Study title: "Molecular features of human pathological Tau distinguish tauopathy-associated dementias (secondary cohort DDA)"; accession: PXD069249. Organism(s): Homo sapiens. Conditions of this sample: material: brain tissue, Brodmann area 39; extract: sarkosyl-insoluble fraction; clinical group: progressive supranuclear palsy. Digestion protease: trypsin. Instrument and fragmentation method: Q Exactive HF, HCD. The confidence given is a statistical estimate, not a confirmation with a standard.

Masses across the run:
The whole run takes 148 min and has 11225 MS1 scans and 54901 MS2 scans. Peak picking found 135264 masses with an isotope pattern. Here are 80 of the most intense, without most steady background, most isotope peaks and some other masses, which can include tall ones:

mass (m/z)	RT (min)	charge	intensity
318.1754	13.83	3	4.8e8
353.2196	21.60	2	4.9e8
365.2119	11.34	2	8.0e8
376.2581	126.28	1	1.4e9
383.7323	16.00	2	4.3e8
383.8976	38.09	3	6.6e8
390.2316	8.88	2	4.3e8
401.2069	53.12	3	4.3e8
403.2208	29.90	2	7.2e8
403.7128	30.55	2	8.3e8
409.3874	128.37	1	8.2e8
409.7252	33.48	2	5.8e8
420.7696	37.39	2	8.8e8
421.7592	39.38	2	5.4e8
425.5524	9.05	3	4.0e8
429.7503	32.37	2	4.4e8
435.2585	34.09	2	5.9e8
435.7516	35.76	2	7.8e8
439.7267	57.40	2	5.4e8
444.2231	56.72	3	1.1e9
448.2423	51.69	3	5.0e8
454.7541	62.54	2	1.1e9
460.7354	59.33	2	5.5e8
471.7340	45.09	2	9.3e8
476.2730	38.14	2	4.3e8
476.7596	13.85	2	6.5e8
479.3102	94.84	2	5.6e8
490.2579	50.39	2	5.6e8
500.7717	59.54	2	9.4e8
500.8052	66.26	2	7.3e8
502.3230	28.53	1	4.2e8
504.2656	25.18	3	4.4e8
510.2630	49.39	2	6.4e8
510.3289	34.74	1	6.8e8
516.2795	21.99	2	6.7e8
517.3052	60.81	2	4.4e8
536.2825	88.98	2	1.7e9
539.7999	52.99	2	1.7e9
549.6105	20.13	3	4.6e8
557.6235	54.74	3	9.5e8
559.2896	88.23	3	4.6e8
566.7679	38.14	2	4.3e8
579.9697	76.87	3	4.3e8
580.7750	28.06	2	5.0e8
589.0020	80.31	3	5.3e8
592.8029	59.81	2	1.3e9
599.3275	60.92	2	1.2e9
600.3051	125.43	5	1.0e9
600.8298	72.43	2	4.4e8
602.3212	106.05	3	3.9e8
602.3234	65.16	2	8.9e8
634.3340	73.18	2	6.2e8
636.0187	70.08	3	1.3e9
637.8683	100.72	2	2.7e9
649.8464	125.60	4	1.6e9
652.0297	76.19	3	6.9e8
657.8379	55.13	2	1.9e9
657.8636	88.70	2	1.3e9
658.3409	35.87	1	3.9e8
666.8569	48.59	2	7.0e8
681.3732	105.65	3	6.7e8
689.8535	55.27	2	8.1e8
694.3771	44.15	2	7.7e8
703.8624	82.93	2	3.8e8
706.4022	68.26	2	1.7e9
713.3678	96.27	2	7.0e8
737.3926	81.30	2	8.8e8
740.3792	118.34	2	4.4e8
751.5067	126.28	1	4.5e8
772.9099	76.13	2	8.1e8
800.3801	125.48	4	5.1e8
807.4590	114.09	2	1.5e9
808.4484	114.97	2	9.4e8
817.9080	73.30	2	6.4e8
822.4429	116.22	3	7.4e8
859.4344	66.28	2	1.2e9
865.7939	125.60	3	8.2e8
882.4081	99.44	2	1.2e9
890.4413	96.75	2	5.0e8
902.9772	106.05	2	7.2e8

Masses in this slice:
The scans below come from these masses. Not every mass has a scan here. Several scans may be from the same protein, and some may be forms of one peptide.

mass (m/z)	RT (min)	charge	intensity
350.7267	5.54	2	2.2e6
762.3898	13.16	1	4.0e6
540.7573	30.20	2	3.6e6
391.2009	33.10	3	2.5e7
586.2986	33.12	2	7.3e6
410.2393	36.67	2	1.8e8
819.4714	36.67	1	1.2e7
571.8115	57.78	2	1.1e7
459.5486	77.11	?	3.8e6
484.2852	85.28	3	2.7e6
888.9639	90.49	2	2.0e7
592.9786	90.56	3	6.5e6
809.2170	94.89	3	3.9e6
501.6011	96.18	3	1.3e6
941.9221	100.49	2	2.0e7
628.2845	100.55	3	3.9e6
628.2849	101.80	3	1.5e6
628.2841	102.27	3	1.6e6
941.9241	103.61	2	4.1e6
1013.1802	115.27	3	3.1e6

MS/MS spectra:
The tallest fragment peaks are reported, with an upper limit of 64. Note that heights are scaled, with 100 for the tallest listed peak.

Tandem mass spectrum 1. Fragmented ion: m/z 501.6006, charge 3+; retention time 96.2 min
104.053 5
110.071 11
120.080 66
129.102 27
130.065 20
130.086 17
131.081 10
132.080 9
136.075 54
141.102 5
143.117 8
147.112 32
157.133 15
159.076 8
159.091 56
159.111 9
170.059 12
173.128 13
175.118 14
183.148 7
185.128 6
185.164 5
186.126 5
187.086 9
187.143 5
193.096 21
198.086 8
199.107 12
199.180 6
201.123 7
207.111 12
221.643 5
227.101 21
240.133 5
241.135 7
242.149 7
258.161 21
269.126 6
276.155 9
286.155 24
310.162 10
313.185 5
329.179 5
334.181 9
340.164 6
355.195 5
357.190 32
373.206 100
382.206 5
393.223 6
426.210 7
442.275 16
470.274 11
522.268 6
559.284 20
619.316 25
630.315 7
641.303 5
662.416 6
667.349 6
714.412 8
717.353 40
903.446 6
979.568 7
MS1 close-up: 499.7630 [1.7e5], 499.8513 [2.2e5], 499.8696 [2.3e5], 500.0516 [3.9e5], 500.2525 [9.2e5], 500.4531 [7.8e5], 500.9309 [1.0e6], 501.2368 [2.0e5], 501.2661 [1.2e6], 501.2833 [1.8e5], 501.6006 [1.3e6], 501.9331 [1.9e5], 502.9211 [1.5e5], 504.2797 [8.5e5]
Potential peptides: {"WVAIQSVSAWPEK via the M+2 peak": "99%"}
Protein: Cytosolic non-specific dipeptidase (CNDP2, Q96KP4)
Fragment ions:
m/z 373.206: y3
m/z 159.091: imm. W
m/z 717.353: y6
m/z 147.112: y1
m/z 357.190: b3
m/z 129.102: y1-H2O
m/z 286.155: b2
m/z 227.101: PE internal
m/z 258.161: a2
m/z 559.284: y4
m/z 130.086: y1-NH3
m/z 157.133: AI-CO internal
m/z 199.107: PE-CO internal
m/z 470.274: b4
m/z 131.081: SA-CO internal
m/z 276.155: y2
m/z 159.076: SA internal
m/z 630.315: y5
m/z 242.149: IQ internal
m/z 903.446: y8
m/z 667.349: b6-H2O
m/z 185.128: AI internal
m/z 355.195: y3-H2O
m/z 313.185: AIQ internal
m/z 329.179: IQS internal

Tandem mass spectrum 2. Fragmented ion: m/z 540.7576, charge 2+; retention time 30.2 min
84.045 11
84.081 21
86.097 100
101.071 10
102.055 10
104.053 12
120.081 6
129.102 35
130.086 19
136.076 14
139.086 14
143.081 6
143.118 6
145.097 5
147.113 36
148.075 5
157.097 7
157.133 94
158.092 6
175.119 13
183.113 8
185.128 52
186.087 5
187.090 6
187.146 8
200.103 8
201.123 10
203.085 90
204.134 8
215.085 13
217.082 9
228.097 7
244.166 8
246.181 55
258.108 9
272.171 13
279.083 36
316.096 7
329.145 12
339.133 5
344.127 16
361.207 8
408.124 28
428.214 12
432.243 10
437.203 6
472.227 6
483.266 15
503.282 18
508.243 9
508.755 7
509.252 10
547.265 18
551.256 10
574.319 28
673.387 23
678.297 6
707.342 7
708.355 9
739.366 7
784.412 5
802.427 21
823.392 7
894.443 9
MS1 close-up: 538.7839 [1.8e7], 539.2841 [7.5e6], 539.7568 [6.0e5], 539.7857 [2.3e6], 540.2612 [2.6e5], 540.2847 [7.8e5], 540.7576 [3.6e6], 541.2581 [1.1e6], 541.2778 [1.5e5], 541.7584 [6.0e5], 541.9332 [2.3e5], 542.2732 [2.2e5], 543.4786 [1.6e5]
Potential peptides: {"M(+15.99)MEVAAADVK": "55%", "MM(+15.99)EVAAADVK": "45%"}
The doubt is over which residue is modified.
Protein: Cytosolic non-specific dipeptidase (CNDP2, Q96KP4)
Fragment ions (best match):
m/z 246.181: y2
m/z 147.113: y1
m/z 279.083: b2
m/z 129.102: y1-H2O
m/z 408.124: b3
m/z 574.319: y6
m/z 673.387: y7
m/z 84.081: imm. K-NH3
m/z 802.427: y8
m/z 130.086: y1-NH3
m/z 503.282: y5
m/z 344.127: b3-CH4SO
m/z 215.085: b2-CH4SO
m/z 329.145: AAAD internal
m/z 104.053: imm. M
m/z 84.045: imm. E-H2O
m/z 102.055: imm. E
m/z 432.243: y4
m/z 258.108: AAD internal
m/z 361.207: y3
m/z 508.755: prec-CH4SO²⁺
m/z 784.412: y8-H2O

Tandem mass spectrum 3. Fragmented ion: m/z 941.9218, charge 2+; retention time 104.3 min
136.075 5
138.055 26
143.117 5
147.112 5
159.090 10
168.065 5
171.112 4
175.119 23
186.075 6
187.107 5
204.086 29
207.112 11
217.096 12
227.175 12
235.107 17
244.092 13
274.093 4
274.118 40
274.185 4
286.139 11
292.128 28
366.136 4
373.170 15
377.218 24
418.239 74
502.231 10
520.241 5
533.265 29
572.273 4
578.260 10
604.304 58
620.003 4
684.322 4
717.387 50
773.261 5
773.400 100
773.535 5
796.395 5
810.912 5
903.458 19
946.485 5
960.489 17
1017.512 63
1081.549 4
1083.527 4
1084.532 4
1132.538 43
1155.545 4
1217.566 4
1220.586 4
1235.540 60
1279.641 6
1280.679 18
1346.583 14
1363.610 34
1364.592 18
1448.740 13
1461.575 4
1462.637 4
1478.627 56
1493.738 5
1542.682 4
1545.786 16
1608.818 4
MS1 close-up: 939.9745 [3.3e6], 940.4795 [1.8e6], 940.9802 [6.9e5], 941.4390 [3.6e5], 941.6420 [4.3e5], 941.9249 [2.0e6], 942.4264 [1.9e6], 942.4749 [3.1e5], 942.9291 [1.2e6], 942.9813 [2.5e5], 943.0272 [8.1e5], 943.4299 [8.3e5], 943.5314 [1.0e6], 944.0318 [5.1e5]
Potential peptides: {"FSGLDQCDGGWLADGSVR": "99%"}
Protein: Hyaluronan and proteoglycan link protein 2 (HAPLN2, Q9GZV7)
Fragment ions:
m/z 418.239: y4
m/z 1017.512: y10
m/z 1235.540: y12
m/z 604.304: y6
m/z 1478.627: y14
m/z 717.387: y7
m/z 1132.538: y11
m/z 274.118: b3-H2O
m/z 1363.610: y13
m/z 533.265: y5
m/z 292.128: b3
m/z 175.119: y1
m/z 903.458: y8
m/z 235.107: b2
m/z 960.489: y9
m/z 373.170: SGLD internal
m/z 1346.583: y13-NH3
m/z 244.092: DQ internal
m/z 217.096: b2-H2O
m/z 286.139: GLD internal
m/z 207.112: a2
m/z 502.231: b5-H2O
m/z 159.090: imm. W
m/z 520.241: b5
m/z 143.117: GL-CO internal
m/z 187.107: SV internal
m/z 274.185: y2
m/z 171.112: GL internal

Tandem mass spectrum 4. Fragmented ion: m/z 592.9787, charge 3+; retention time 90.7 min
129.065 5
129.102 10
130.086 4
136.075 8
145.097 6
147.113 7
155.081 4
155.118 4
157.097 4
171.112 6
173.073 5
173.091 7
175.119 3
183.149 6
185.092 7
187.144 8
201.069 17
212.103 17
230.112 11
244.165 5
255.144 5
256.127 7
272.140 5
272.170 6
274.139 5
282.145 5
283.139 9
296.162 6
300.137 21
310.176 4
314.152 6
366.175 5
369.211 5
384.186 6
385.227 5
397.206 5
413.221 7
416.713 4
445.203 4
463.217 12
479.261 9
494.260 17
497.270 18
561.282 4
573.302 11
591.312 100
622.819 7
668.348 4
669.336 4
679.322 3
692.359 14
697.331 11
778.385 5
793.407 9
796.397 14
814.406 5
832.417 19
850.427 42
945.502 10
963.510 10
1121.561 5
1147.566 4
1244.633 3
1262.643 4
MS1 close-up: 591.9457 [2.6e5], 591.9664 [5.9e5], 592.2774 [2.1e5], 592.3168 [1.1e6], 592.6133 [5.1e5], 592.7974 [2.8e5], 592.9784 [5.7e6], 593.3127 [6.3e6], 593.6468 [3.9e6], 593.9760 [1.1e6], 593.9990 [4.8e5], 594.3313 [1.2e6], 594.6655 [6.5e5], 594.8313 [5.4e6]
Potential peptides: {"GATATLPCVLGTTPPSYK": "99%"}
Protein: Hyaluronan and proteoglycan link protein 2 (HAPLN2, Q9GZV7)
Fragment ions:
m/z 591.312: y5
m/z 850.427: y8
m/z 300.137: PCV internal
m/z 832.417: y8-H2O
m/z 497.270: b6-H2O
m/z 201.069: PC internal
m/z 494.260: y4
m/z 212.103: b3-H2O
m/z 796.397: b9-H2O
m/z 692.359: y6
m/z 230.112: b3
m/z 697.331: b8-H2O
m/z 573.302: y5-H2O
m/z 945.502: y9-H2O
m/z 129.102: y1-H2O
m/z 963.510: y9
m/z 793.407: y7
m/z 283.139: b4-H2O
m/z 136.075: imm. Y
m/z 173.091: AT internal
m/z 413.221: LPCV internal
m/z 147.113: y1
m/z 185.092: PS internal
m/z 622.819: y12-H2O²⁺
m/z 256.127: TAT-H2O internal
m/z 384.186: b5-H2O
m/z 171.112: LG internal
m/z 296.162: y5²⁺
m/z 145.097: AT-CO internal
m/z 314.152: LPC internal
m/z 814.406: b9
m/z 129.065: b2
m/z 282.145: PPS internal
m/z 173.073: PC-CO internal
m/z 397.206: y3
m/z 274.139: TAT internal
m/z 416.713: y8-H2O²⁺
m/z 310.176: y2
m/z 155.081: AT-H2O internal
m/z 130.086: y1-NH3
m/z 1262.643: y12
m/z 157.097: PS-CO internal
m/z 1244.633: y12-H2O

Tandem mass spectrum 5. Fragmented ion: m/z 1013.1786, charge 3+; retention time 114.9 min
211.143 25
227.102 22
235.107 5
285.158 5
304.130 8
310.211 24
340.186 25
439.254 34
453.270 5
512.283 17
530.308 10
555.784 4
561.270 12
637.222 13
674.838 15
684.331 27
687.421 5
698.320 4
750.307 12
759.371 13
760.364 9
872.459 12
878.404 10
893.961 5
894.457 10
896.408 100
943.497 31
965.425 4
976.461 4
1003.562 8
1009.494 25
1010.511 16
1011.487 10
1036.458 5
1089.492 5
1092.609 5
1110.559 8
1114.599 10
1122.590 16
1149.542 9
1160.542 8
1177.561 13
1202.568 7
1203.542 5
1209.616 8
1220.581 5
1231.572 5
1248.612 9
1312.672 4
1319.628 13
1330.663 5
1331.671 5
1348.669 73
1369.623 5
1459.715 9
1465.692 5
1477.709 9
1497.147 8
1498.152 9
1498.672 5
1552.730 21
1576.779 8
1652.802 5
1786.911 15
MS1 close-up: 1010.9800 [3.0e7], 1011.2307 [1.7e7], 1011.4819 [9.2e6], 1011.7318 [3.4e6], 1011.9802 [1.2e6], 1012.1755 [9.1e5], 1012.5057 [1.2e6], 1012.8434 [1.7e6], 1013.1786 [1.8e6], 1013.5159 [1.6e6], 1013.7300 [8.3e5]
Potential peptides: no peptide assigned

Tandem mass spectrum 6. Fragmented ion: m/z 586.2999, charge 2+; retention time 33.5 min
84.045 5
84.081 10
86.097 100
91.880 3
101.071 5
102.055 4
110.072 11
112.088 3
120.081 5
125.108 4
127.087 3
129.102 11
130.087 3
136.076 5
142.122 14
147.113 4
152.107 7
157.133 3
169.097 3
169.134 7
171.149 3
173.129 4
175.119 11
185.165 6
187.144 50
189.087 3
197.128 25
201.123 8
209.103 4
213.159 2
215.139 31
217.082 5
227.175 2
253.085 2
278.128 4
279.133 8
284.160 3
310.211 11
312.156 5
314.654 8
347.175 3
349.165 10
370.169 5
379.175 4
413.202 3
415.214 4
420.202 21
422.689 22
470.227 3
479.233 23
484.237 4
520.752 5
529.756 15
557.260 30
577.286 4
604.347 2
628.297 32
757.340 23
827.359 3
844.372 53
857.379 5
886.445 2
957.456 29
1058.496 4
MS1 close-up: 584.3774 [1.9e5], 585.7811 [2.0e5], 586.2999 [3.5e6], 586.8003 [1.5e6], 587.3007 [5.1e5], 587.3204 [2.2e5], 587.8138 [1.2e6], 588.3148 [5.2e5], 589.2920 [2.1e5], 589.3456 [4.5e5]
Potential peptides: {"LTLSEAHAACR": "99%"}
Protein: Hyaluronan and proteoglycan link protein 2 (HAPLN2, Q9GZV7)
Fragment ions:
m/z 86.097: imm. L/I
m/z 844.372: y8
m/z 187.144: a2
m/z 628.297: y6
m/z 215.139: b2
m/z 557.260: y5
m/z 957.456: y9
m/z 197.128: b2-H2O
m/z 479.233: y9²⁺
m/z 757.340: y7
m/z 422.689: y8²⁺
m/z 420.202: y4
m/z 529.756: y10²⁺
m/z 175.119: y1
m/z 110.072: imm. H
m/z 310.211: b3-H2O
m/z 349.165: y3
m/z 279.133: y5²⁺
m/z 201.123: LS internal
m/z 314.654: y6²⁺
m/z 370.169: y7-H2O²⁺
m/z 520.752: y10-H2O²⁺
m/z 84.045: imm. E-H2O
m/z 217.082: SE internal
m/z 173.129: LS-CO internal
m/z 1058.496: y10
m/z 379.175: y7²⁺
m/z 102.055: imm. E
m/z 278.128: y2
m/z 577.286: prec-H2O²⁺
m/z 209.103: AH internal
m/z 470.227: y9-H2O²⁺
m/z 112.088: imm. R-NH3
m/z 189.087: SE-CO internal

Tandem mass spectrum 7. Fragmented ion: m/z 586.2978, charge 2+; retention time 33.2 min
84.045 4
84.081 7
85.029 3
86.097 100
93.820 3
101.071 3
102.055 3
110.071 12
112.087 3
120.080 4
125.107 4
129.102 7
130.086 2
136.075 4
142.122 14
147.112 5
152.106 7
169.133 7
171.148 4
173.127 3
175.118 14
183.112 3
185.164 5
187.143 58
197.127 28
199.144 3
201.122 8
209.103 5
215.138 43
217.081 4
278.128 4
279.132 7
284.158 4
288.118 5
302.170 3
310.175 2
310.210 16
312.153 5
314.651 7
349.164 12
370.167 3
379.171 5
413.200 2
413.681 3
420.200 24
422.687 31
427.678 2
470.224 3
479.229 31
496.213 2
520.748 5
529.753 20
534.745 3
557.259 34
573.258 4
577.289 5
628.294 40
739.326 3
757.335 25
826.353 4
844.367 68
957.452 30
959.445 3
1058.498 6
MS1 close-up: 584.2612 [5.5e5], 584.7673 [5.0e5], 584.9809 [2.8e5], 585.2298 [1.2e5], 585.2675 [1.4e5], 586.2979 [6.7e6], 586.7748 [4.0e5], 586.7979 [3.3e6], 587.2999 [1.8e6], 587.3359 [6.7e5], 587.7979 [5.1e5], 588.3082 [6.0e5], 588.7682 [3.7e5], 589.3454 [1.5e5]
The same precursor as scan 6 and at about the same time. Recurring here: that scan's y7, y7²⁺, y8, y8²⁺, y9, y9²⁺, y10 and y10²⁺.
Potential peptides: {"LTLSEAHAACR": "99%"}
Protein: Hyaluronan and proteoglycan link protein 2 (HAPLN2, Q9GZV7)
Fragment ions:
m/z 86.097: imm. L/I
m/z 844.367: y8
m/z 187.143: a2
m/z 215.138: b2
m/z 628.294: y6
m/z 557.259: y5
m/z 479.229: y9²⁺
m/z 422.687: y8²⁺
m/z 957.452: y9
m/z 197.127: b2-H2O
m/z 757.335: y7
m/z 420.200: y4
m/z 529.753: y10²⁺
m/z 310.210: b3-H2O
m/z 175.118: y1
m/z 110.071: imm. H
m/z 349.164: y3
m/z 201.122: LS internal
m/z 314.651: y6²⁺
m/z 279.132: y5²⁺
m/z 1058.498: y10
m/z 577.289: prec-H2O²⁺
m/z 379.171: y7²⁺
m/z 520.748: y10-H2O²⁺
m/z 209.103: AH internal
m/z 288.118: SEA internal
m/z 284.158: TLS-H2O internal
m/z 217.081: SE internal
m/z 84.045: imm. E-H2O
m/z 826.353: y8-H2O
m/z 278.128: y2
m/z 102.055: imm. E
m/z 470.224: y9-H2O²⁺
m/z 302.170: TLS internal
m/z 183.112: LS-H2O internal
m/z 413.681: y8-H2O²⁺
m/z 173.127: LS-CO internal
m/z 370.167: y7-H2O²⁺
m/z 112.087: imm. R-NH3
m/z 739.326: y7-H2O

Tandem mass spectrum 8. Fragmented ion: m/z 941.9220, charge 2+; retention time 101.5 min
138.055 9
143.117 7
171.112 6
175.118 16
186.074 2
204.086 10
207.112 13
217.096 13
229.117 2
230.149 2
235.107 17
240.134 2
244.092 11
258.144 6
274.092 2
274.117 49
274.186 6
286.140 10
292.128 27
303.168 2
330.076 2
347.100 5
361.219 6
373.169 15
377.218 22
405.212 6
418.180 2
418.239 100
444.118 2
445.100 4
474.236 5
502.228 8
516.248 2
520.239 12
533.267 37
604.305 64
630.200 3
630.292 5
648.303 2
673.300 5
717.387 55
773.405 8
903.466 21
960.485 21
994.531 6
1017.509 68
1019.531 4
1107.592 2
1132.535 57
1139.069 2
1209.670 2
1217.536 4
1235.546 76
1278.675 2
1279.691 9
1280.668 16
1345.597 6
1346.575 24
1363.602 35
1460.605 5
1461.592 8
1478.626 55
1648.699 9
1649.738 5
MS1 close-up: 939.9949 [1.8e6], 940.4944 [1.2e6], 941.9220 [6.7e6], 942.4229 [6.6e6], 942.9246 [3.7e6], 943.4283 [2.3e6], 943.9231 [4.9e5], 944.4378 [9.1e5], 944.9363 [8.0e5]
The same precursor as scan 3, but 3 min earlier. Shared peaks include scan 3's y7, y8, y9, y10, y11, y12, y13 and y14.
Potential peptides: {"FSGLDQCDGGWLADGSVR": "99%"}
Protein: Hyaluronan and proteoglycan link protein 2 (HAPLN2, Q9GZV7)
Fragment ions:
m/z 418.239: y4
m/z 1235.546: y12
m/z 1017.509: y10
m/z 604.305: y6
m/z 1132.535: y11
m/z 717.387: y7
m/z 1478.626: y14
m/z 274.117: b3-H2O
m/z 533.267: y5
m/z 1363.602: y13
m/z 292.128: b3
m/z 1346.575: y13-NH3
m/z 377.218: a4
m/z 960.485: y9
m/z 903.466: y8
m/z 235.107: b2
m/z 175.118: y1
m/z 373.169: SGLD internal
m/z 207.112: a2
m/z 217.096: b2-H2O
m/z 520.239: b5
m/z 244.092: DQ internal
m/z 286.140: GLD internal
m/z 1461.592: y14-NH3
m/z 502.228: b5-H2O
m/z 143.117: GL-CO internal
m/z 258.144: SGL internal
m/z 405.212: b4
m/z 1345.597: y13-H2O
m/z 171.112: GL internal
m/z 361.219: y3
m/z 274.186: y2
m/z 673.300: y13-H2O²⁺
m/z 1460.605: y14-H2O
m/z 630.292: b6-H2O
m/z 347.100: DQC internal
m/z 1217.536: y12-H2O
m/z 229.117: LD internal
m/z 240.134: SGL-H2O internal
m/z 648.303: b6

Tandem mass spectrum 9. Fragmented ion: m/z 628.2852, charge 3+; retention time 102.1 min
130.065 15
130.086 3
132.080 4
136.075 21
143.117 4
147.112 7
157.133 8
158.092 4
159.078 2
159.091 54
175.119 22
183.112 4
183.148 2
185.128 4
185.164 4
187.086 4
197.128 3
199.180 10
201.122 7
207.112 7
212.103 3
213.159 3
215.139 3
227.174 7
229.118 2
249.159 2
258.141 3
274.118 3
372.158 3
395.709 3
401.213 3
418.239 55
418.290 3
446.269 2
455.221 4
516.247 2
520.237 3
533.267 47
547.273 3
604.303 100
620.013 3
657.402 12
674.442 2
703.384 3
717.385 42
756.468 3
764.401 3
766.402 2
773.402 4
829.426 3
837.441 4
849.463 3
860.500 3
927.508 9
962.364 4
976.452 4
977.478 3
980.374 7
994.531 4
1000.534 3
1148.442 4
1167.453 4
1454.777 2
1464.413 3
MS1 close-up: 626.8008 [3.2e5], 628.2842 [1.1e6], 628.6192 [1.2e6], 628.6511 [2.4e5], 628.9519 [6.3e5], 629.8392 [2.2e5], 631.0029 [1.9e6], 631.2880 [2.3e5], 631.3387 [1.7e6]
Same neutral mass as scan 8, in a different charge state. Shared peaks include that scan's b5, y1, y4, y5, y6 and y7.
Potential peptides: {"FSGLDQCDGGWLADGSVR": "90%"}
Protein: Hyaluronan and proteoglycan link protein 2 (HAPLN2, Q9GZV7)
Fragment ions:
m/z 604.303: y6
m/z 418.239: y4
m/z 159.091: imm. W
m/z 533.267: y5
m/z 717.385: y7
m/z 175.119: y1
m/z 157.133: LA-CO internal
m/z 207.112: a2
m/z 980.374: b10
m/z 201.122: LD-CO internal
m/z 185.128: LA internal
m/z 1148.442: b11-H2O
m/z 158.092: y1-NH3
m/z 962.364: b10-H2O
m/z 401.213: y4-NH3
m/z 520.237: b5
m/z 274.118: b3-H2O
m/z 229.118: LD internal

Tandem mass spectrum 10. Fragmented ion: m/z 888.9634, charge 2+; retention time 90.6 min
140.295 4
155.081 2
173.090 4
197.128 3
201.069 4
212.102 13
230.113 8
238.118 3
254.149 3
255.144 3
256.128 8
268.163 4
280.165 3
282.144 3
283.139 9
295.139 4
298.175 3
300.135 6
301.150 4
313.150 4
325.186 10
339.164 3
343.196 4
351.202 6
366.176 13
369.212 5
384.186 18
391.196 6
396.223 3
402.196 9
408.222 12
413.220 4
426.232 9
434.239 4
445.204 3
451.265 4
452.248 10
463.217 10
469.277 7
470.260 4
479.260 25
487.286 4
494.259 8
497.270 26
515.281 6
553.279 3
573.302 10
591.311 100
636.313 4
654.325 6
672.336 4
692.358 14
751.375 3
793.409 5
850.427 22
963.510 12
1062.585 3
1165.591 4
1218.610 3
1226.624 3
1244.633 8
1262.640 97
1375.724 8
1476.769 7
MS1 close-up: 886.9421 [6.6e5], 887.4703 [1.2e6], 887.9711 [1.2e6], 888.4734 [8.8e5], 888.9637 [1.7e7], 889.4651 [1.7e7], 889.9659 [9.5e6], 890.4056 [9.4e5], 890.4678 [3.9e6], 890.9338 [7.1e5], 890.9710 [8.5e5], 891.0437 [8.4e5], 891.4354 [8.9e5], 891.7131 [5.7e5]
Same neutral mass as scan 4, in a different charge state and at about the same time. Shared peaks include scan 4's b3, y4, y5, y6, y7, y8, y9 and y12.
Potential peptides: {"GATATLPCVLGTTPPSYK": "99%"}
Protein: Hyaluronan and proteoglycan link protein 2 (HAPLN2, Q9GZV7)
Fragment ions:
m/z 591.311: y5
m/z 1262.640: y12
m/z 497.270: b6-H2O
m/z 850.427: y8
m/z 384.186: b5-H2O
m/z 692.358: y6
m/z 212.102: b3-H2O
m/z 963.510: y9
m/z 573.302: y5-H2O
m/z 283.139: b4-H2O
m/z 402.196: b5
m/z 1244.633: y12-H2O
m/z 230.113: b3
m/z 1375.724: y13
m/z 494.259: y4
m/z 1476.769: y14
m/z 515.281: b6
m/z 300.135: PCV internal
m/z 793.409: y7
m/z 173.090: AT internal
m/z 301.150: b4
m/z 413.220: LPCV internal
m/z 1165.591: y11
m/z 201.069: PC internal
m/z 487.286: a6
m/z 282.144: PPS internal
m/z 445.204: PPSY internal
m/z 1062.585: y10
m/z 155.081: AT-H2O internal

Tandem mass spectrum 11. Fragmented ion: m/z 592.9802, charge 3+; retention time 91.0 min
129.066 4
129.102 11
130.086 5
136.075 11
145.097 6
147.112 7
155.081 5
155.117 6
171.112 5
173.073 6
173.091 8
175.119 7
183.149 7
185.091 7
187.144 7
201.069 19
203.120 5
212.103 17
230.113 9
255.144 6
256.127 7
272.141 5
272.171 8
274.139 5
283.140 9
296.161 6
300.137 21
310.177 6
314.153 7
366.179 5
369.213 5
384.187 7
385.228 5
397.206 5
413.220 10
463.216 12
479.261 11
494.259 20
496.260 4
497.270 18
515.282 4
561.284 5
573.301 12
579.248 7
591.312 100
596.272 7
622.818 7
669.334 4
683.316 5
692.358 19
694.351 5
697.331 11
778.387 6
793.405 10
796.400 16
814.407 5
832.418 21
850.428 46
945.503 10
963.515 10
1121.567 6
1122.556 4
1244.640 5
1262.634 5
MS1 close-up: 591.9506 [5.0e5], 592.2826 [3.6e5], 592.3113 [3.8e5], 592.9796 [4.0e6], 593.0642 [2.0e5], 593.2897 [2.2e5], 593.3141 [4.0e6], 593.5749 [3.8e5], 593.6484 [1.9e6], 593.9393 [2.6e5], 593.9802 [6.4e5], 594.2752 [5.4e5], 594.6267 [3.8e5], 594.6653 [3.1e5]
The same precursor as scan 4 and at about the same time. Recurring here: scan 4's y4, y5, y5²⁺, y6, y7, y8, y9 and y12.
Potential peptides: {"GATATLPCVLGTTPPSYK": "99%"}
Protein: Hyaluronan and proteoglycan link protein 2 (HAPLN2, Q9GZV7)
Fragment ions:
m/z 591.312: y5
m/z 850.428: y8
m/z 832.418: y8-H2O
m/z 300.137: PCV internal
m/z 494.259: y4
m/z 201.069: PC internal
m/z 692.358: y6
m/z 497.270: b6-H2O
m/z 212.103: b3-H2O
m/z 796.400: b9-H2O
m/z 573.301: y5-H2O
m/z 697.331: b8-H2O
m/z 129.102: y1-H2O
m/z 136.075: imm. Y
m/z 945.503: y9-H2O
m/z 793.405: y7
m/z 413.220: LPCV internal
m/z 963.515: y9
m/z 230.113: b3
m/z 283.140: b4-H2O
m/z 173.091: AT internal
m/z 384.187: b5-H2O
m/z 314.153: LPC internal
m/z 256.127: TAT-H2O internal
m/z 147.112: y1
m/z 185.091: PS internal
m/z 622.818: y12-H2O²⁺
m/z 145.097: AT-CO internal
m/z 173.073: PC-CO internal
m/z 310.177: y2
m/z 296.161: y5²⁺
m/z 397.206: y3
m/z 155.081: AT-H2O internal
m/z 171.112: LG internal
m/z 274.139: TAT internal
m/z 130.086: y1-NH3
m/z 1262.634: y12
m/z 814.407: b9
m/z 1244.640: y12-H2O
m/z 129.066: b2
m/z 515.282: b6

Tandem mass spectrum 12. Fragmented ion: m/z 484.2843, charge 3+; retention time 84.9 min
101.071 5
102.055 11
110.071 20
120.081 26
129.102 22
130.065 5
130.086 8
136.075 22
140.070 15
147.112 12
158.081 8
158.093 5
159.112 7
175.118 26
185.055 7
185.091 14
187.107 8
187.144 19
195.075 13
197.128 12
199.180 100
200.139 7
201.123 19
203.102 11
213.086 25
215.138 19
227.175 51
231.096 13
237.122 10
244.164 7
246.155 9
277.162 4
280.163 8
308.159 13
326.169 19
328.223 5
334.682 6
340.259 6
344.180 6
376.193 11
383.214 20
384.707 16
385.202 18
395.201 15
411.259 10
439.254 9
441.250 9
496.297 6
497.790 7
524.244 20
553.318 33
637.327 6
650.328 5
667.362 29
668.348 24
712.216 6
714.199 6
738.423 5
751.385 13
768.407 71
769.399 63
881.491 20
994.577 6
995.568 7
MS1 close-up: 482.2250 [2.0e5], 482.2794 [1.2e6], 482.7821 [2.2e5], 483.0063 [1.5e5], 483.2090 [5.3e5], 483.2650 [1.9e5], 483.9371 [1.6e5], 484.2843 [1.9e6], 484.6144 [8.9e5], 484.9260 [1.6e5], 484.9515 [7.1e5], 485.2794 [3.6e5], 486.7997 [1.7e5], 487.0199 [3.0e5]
Potential peptides: {"ETLILITNGLHAR": "99%"}
Protein: Hyaluronan and proteoglycan link protein 2 (HAPLN2, Q9GZV7)
Fragment ions:
m/z 768.407: y7
m/z 553.318: y5
m/z 667.362: y6
m/z 175.118: y1
m/z 213.086: b2-H2O
m/z 110.071: imm. H
m/z 383.214: y3
m/z 881.491: y8
m/z 326.169: b3-H2O
m/z 384.707: y7²⁺
m/z 751.385: y7-NH3
m/z 231.096: b2
m/z 203.102: a2
m/z 102.055: a1
m/z 376.193: y7-NH3²⁺
m/z 441.250: y8²⁺
m/z 439.254: b4-H2O
m/z 246.155: y2
m/z 497.790: y9²⁺
m/z 344.180: b3
m/z 994.577: y9
m/z 496.297: y4
m/z 340.259: LIL internal
m/z 328.223: TLI internal
m/z 650.328: y6-NH3
m/z 158.093: y1-NH3
m/z 277.162: y5²⁺

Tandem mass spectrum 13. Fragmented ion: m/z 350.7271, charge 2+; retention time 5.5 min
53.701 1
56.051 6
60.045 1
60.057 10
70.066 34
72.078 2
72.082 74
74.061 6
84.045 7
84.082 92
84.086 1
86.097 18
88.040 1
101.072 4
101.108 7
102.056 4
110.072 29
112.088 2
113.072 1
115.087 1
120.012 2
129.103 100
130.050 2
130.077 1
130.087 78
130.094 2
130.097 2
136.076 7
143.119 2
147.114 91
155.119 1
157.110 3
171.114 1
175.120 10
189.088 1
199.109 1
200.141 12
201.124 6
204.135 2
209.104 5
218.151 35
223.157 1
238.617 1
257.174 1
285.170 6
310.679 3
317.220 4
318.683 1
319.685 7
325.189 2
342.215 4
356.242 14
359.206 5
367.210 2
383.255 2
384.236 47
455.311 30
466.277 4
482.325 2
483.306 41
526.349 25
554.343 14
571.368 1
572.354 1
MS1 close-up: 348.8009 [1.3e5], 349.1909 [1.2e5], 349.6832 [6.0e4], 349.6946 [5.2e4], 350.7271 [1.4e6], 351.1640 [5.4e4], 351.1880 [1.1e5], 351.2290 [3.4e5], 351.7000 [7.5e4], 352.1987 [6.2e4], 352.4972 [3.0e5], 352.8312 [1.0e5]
Potential peptides: {"RGAVVAK": "90%"}
Protein: Hyaluronan and proteoglycan link protein 2 (HAPLN2, Q9GZV7)
Fragment ions:
m/z 129.103: y1-H2O
m/z 84.082: imm. K-NH3
m/z 147.114: y1
m/z 130.087: y1-NH3
m/z 72.082: imm. V
m/z 384.236: b4
m/z 483.306: b5
m/z 218.151: y2
m/z 455.311: a5
m/z 526.349: a6
m/z 356.242: a4
m/z 554.343: b6
m/z 200.141: y2-H2O
m/z 101.108: imm. K
m/z 285.170: b3
m/z 201.124: y2-NH3
m/z 466.277: b5-NH3
m/z 342.215: prec-NH3²⁺
m/z 317.220: y3
m/z 367.210: b4-NH3
m/z 112.088: imm. R-NH3
m/z 143.119: AV-CO internal
m/z 257.174: a3
m/z 171.114: AV internal

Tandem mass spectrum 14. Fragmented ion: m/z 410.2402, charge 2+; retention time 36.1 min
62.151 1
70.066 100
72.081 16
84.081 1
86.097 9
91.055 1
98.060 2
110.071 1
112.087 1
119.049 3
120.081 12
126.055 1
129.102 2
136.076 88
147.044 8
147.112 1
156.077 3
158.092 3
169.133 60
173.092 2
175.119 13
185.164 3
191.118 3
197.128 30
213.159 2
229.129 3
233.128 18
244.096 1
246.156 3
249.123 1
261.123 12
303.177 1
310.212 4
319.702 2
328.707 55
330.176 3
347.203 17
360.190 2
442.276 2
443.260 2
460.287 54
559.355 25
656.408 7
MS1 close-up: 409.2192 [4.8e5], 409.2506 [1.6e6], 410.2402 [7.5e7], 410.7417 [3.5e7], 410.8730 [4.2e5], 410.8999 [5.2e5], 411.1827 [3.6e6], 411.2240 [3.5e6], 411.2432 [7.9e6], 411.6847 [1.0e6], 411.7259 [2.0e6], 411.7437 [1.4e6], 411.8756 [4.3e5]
Potential peptides: {"YPVLTAR": "99%"}
Protein: Hyaluronan and proteoglycan link protein 2 (HAPLN2, Q9GZV7) (or a close relative)
Fragment ions:
m/z 70.066: imm. P
m/z 136.076: imm. Y
m/z 169.133: PV-CO internal
m/z 328.707: y6²⁺
m/z 460.287: y4
m/z 197.128: PV internal
m/z 559.355: y5
m/z 233.128: a2
m/z 347.203: y3
m/z 72.081: imm. V
m/z 175.119: y1
m/z 261.123: b2
m/z 86.097: imm. L/I
m/z 656.408: y6
m/z 310.212: PVL internal
m/z 330.176: y3-NH3
m/z 246.156: y2
m/z 158.092: y1-NH3
m/z 185.164: VL-CO internal
m/z 229.129: y2-NH3
m/z 213.159: VL internal
m/z 443.260: y4-NH3
m/z 319.702: y6-H2O²⁺
m/z 173.092: TA internal
m/z 442.276: y4-H2O
m/z 360.190: b3
m/z 112.087: imm. R-NH3

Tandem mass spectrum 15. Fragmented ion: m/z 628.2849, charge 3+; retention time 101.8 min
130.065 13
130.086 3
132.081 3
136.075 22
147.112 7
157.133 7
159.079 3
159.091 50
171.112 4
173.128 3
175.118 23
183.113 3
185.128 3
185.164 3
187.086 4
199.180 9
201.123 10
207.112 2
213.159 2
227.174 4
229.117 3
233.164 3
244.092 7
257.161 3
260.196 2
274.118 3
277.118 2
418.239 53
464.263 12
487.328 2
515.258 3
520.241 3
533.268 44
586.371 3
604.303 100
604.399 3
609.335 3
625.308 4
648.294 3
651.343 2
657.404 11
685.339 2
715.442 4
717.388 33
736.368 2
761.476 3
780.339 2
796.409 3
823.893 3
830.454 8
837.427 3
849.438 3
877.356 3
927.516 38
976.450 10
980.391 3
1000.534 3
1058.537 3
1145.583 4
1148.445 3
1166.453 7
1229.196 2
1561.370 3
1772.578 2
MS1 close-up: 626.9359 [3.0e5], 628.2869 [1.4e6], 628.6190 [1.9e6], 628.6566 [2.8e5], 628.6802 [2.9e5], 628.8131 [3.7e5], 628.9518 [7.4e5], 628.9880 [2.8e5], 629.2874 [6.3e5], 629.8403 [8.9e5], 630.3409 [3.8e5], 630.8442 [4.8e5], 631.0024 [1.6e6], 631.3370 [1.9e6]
The same precursor as scan 9 and at about the same time. Recurring here: that scan's b5, y1, y4, y5, y6 and y7.
Potential peptides: {"FSGLDQCDGGWLADGSVR": "90%"}
Protein: Hyaluronan and proteoglycan link protein 2 (HAPLN2, Q9GZV7)
Fragment ions:
m/z 604.303: y6
m/z 418.239: y4
m/z 159.091: imm. W
m/z 533.268: y5
m/z 717.388: y7
m/z 175.118: y1
m/z 201.123: LD-CO internal
m/z 1166.453: b11
m/z 244.092: DQ internal
m/z 157.133: LA-CO internal
m/z 171.112: GL internal
m/z 515.258: y5-H2O
m/z 1148.445: b11-H2O
m/z 185.128: LA internal
m/z 229.117: LD internal
m/z 274.118: b3-H2O
m/z 257.161: y2-NH3
m/z 648.294: b6
m/z 520.241: b5
m/z 207.112: a2

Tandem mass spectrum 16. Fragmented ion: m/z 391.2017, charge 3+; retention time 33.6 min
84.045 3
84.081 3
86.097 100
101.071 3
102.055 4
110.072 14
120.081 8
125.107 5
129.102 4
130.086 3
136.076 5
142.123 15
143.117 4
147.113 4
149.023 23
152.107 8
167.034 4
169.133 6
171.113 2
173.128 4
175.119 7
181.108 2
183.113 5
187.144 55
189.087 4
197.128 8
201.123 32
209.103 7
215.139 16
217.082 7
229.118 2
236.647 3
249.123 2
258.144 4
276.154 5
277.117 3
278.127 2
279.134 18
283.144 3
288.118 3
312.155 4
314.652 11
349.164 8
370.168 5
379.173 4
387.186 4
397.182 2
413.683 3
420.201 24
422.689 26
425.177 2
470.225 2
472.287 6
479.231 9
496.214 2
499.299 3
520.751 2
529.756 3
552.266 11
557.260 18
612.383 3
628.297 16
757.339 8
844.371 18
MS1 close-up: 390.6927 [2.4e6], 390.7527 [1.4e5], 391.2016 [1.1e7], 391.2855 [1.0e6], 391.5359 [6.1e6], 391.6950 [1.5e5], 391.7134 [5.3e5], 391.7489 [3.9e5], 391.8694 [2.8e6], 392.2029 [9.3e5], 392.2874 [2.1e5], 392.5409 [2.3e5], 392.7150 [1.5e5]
Same neutral mass as scan 6, at another charge and at about the same time. Recurring here: that scan's y6, y6²⁺, y7, y7²⁺, y8, y8²⁺, y9²⁺ and y10²⁺.
Potential peptides: {"LTLSEAHAACR": "99%"}
Protein: Hyaluronan and proteoglycan link protein 2 (HAPLN2, Q9GZV7)
Fragment ions:
m/z 86.097: imm. L/I
m/z 187.144: a2
m/z 201.123: LS internal
m/z 422.689: y8²⁺
m/z 420.201: y4
m/z 557.260: y5
m/z 279.134: y5²⁺
m/z 844.371: y8
m/z 215.139: b2
m/z 628.297: y6
m/z 110.072: imm. H
m/z 314.652: y6²⁺
m/z 479.231: y9²⁺
m/z 197.128: b2-H2O
m/z 349.164: y3
m/z 757.339: y7
m/z 217.082: SE internal
m/z 175.119: y1
m/z 209.103: AH internal
m/z 370.168: y7-H2O²⁺
m/z 183.113: LS-H2O internal
m/z 189.087: SE-CO internal
m/z 173.128: LS-CO internal
m/z 379.173: y7²⁺
m/z 102.055: imm. E
m/z 529.756: y10²⁺
m/z 413.683: y8-H2O²⁺
m/z 288.118: SEA internal
m/z 84.045: imm. E-H2O
m/z 278.127: y2
m/z 181.108: AH-CO internal
m/z 425.177: SEAH internal
m/z 470.225: y9-H2O²⁺
m/z 520.751: y10-H2O²⁺

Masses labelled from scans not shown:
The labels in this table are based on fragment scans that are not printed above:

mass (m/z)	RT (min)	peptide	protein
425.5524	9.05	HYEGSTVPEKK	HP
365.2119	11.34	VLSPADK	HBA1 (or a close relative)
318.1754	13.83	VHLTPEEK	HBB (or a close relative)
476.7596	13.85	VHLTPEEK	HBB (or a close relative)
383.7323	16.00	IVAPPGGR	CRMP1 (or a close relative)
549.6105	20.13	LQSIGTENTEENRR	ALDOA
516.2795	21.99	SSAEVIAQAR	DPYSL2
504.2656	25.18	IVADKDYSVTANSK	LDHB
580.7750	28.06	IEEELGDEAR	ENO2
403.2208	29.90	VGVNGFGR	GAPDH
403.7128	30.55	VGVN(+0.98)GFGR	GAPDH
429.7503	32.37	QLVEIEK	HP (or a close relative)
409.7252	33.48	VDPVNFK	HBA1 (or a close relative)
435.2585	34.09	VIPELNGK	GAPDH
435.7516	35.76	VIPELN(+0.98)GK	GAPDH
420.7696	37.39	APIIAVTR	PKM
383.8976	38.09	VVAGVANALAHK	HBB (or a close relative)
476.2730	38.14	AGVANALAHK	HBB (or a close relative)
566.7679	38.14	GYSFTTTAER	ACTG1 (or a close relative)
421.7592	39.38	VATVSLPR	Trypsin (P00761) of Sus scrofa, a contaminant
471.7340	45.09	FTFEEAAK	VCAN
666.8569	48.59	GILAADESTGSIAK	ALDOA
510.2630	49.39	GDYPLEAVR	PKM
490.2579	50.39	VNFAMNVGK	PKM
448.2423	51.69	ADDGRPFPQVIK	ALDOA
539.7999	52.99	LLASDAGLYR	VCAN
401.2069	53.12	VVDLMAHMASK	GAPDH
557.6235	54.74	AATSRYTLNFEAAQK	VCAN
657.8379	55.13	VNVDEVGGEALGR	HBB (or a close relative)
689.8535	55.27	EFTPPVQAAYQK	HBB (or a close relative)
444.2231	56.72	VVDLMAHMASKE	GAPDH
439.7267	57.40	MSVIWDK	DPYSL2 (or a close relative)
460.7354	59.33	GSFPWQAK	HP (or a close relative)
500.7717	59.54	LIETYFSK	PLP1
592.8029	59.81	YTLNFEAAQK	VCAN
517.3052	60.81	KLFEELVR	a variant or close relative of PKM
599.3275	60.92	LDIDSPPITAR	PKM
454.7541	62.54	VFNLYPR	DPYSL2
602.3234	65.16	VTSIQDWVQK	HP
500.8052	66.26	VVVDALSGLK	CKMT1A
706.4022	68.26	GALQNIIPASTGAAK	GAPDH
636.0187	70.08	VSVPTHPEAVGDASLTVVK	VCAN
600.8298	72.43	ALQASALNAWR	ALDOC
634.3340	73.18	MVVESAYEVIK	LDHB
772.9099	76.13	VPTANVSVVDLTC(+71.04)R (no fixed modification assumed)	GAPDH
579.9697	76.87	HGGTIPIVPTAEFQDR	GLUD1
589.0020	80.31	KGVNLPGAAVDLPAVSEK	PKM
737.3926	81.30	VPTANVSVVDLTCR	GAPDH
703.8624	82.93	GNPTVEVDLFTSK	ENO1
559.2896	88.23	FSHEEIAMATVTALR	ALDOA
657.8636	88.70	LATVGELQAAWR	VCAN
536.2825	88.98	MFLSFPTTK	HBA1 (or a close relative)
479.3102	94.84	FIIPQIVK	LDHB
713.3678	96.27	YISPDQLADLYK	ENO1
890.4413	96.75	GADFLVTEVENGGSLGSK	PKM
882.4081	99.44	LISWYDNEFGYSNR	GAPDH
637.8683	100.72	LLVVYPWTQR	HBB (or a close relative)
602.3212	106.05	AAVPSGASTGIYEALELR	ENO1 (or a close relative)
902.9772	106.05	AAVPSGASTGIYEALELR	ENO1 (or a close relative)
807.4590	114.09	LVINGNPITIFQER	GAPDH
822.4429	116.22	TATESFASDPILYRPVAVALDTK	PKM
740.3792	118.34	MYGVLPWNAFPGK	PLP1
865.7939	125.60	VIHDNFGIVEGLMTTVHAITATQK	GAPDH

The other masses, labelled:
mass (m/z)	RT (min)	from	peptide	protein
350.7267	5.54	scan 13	RGAVVAK	HAPLN2
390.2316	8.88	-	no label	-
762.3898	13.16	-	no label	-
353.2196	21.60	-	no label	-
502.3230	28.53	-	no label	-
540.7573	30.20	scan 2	M(+15.99)MEVAAADVK (site uncertain)	CNDP2
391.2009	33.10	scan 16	LTLSEAHAACR	HAPLN2
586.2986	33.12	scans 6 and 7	LTLSEAHAACR	HAPLN2
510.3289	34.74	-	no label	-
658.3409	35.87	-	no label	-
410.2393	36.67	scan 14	YPVLTAR	HAPLN2 (or a close relative)
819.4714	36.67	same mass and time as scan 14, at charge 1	YPVLTAR	HAPLN2 (or a close relative)
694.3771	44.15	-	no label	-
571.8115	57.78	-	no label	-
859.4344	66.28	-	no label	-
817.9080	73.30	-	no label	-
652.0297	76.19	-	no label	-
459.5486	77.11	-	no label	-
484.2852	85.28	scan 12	ETLILITNGLHAR	HAPLN2
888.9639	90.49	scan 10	GATATLPCVLGTTPPSYK	HAPLN2
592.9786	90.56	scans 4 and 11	GATATLPCVLGTTPPSYK	HAPLN2
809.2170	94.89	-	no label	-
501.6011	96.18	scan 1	WVAIQSVSAWPEK via the M+2 peak	CNDP2
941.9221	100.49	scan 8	FSGLDQCDGGWLADGSVR	HAPLN2
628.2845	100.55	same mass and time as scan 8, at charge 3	FSGLDQCDGGWLADGSVR	HAPLN2
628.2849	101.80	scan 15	FSGLDQCDGGWLADGSVR	HAPLN2
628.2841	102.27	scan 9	FSGLDQCDGGWLADGSVR	HAPLN2
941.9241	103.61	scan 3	FSGLDQCDGGWLADGSVR	HAPLN2
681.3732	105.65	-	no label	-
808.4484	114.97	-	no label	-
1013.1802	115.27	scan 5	no label	-
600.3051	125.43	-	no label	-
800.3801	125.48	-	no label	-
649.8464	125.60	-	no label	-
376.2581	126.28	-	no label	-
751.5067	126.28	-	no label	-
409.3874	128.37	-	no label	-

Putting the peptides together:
- Scans 1 and 2: 2 peptides of Cytosolic non-specific dipeptidase (CNDP2, Q96KP4). These scans cover residues 25-37 and 44-53 of its 475 residues.
- Scans 3, 4, 6, 7, 8, 9, 10, 11, 12, 13, 14, 15 and 16: 6 peptides of Hyaluronan and proteoglycan link protein 2 (HAPLN2, Q9GZV7). These scans cover residues 50-67, 80-92, 206-212, 256-266, 268-274 and 284-301 of its 340 residues. 1 of the peptides could also come from a close relative.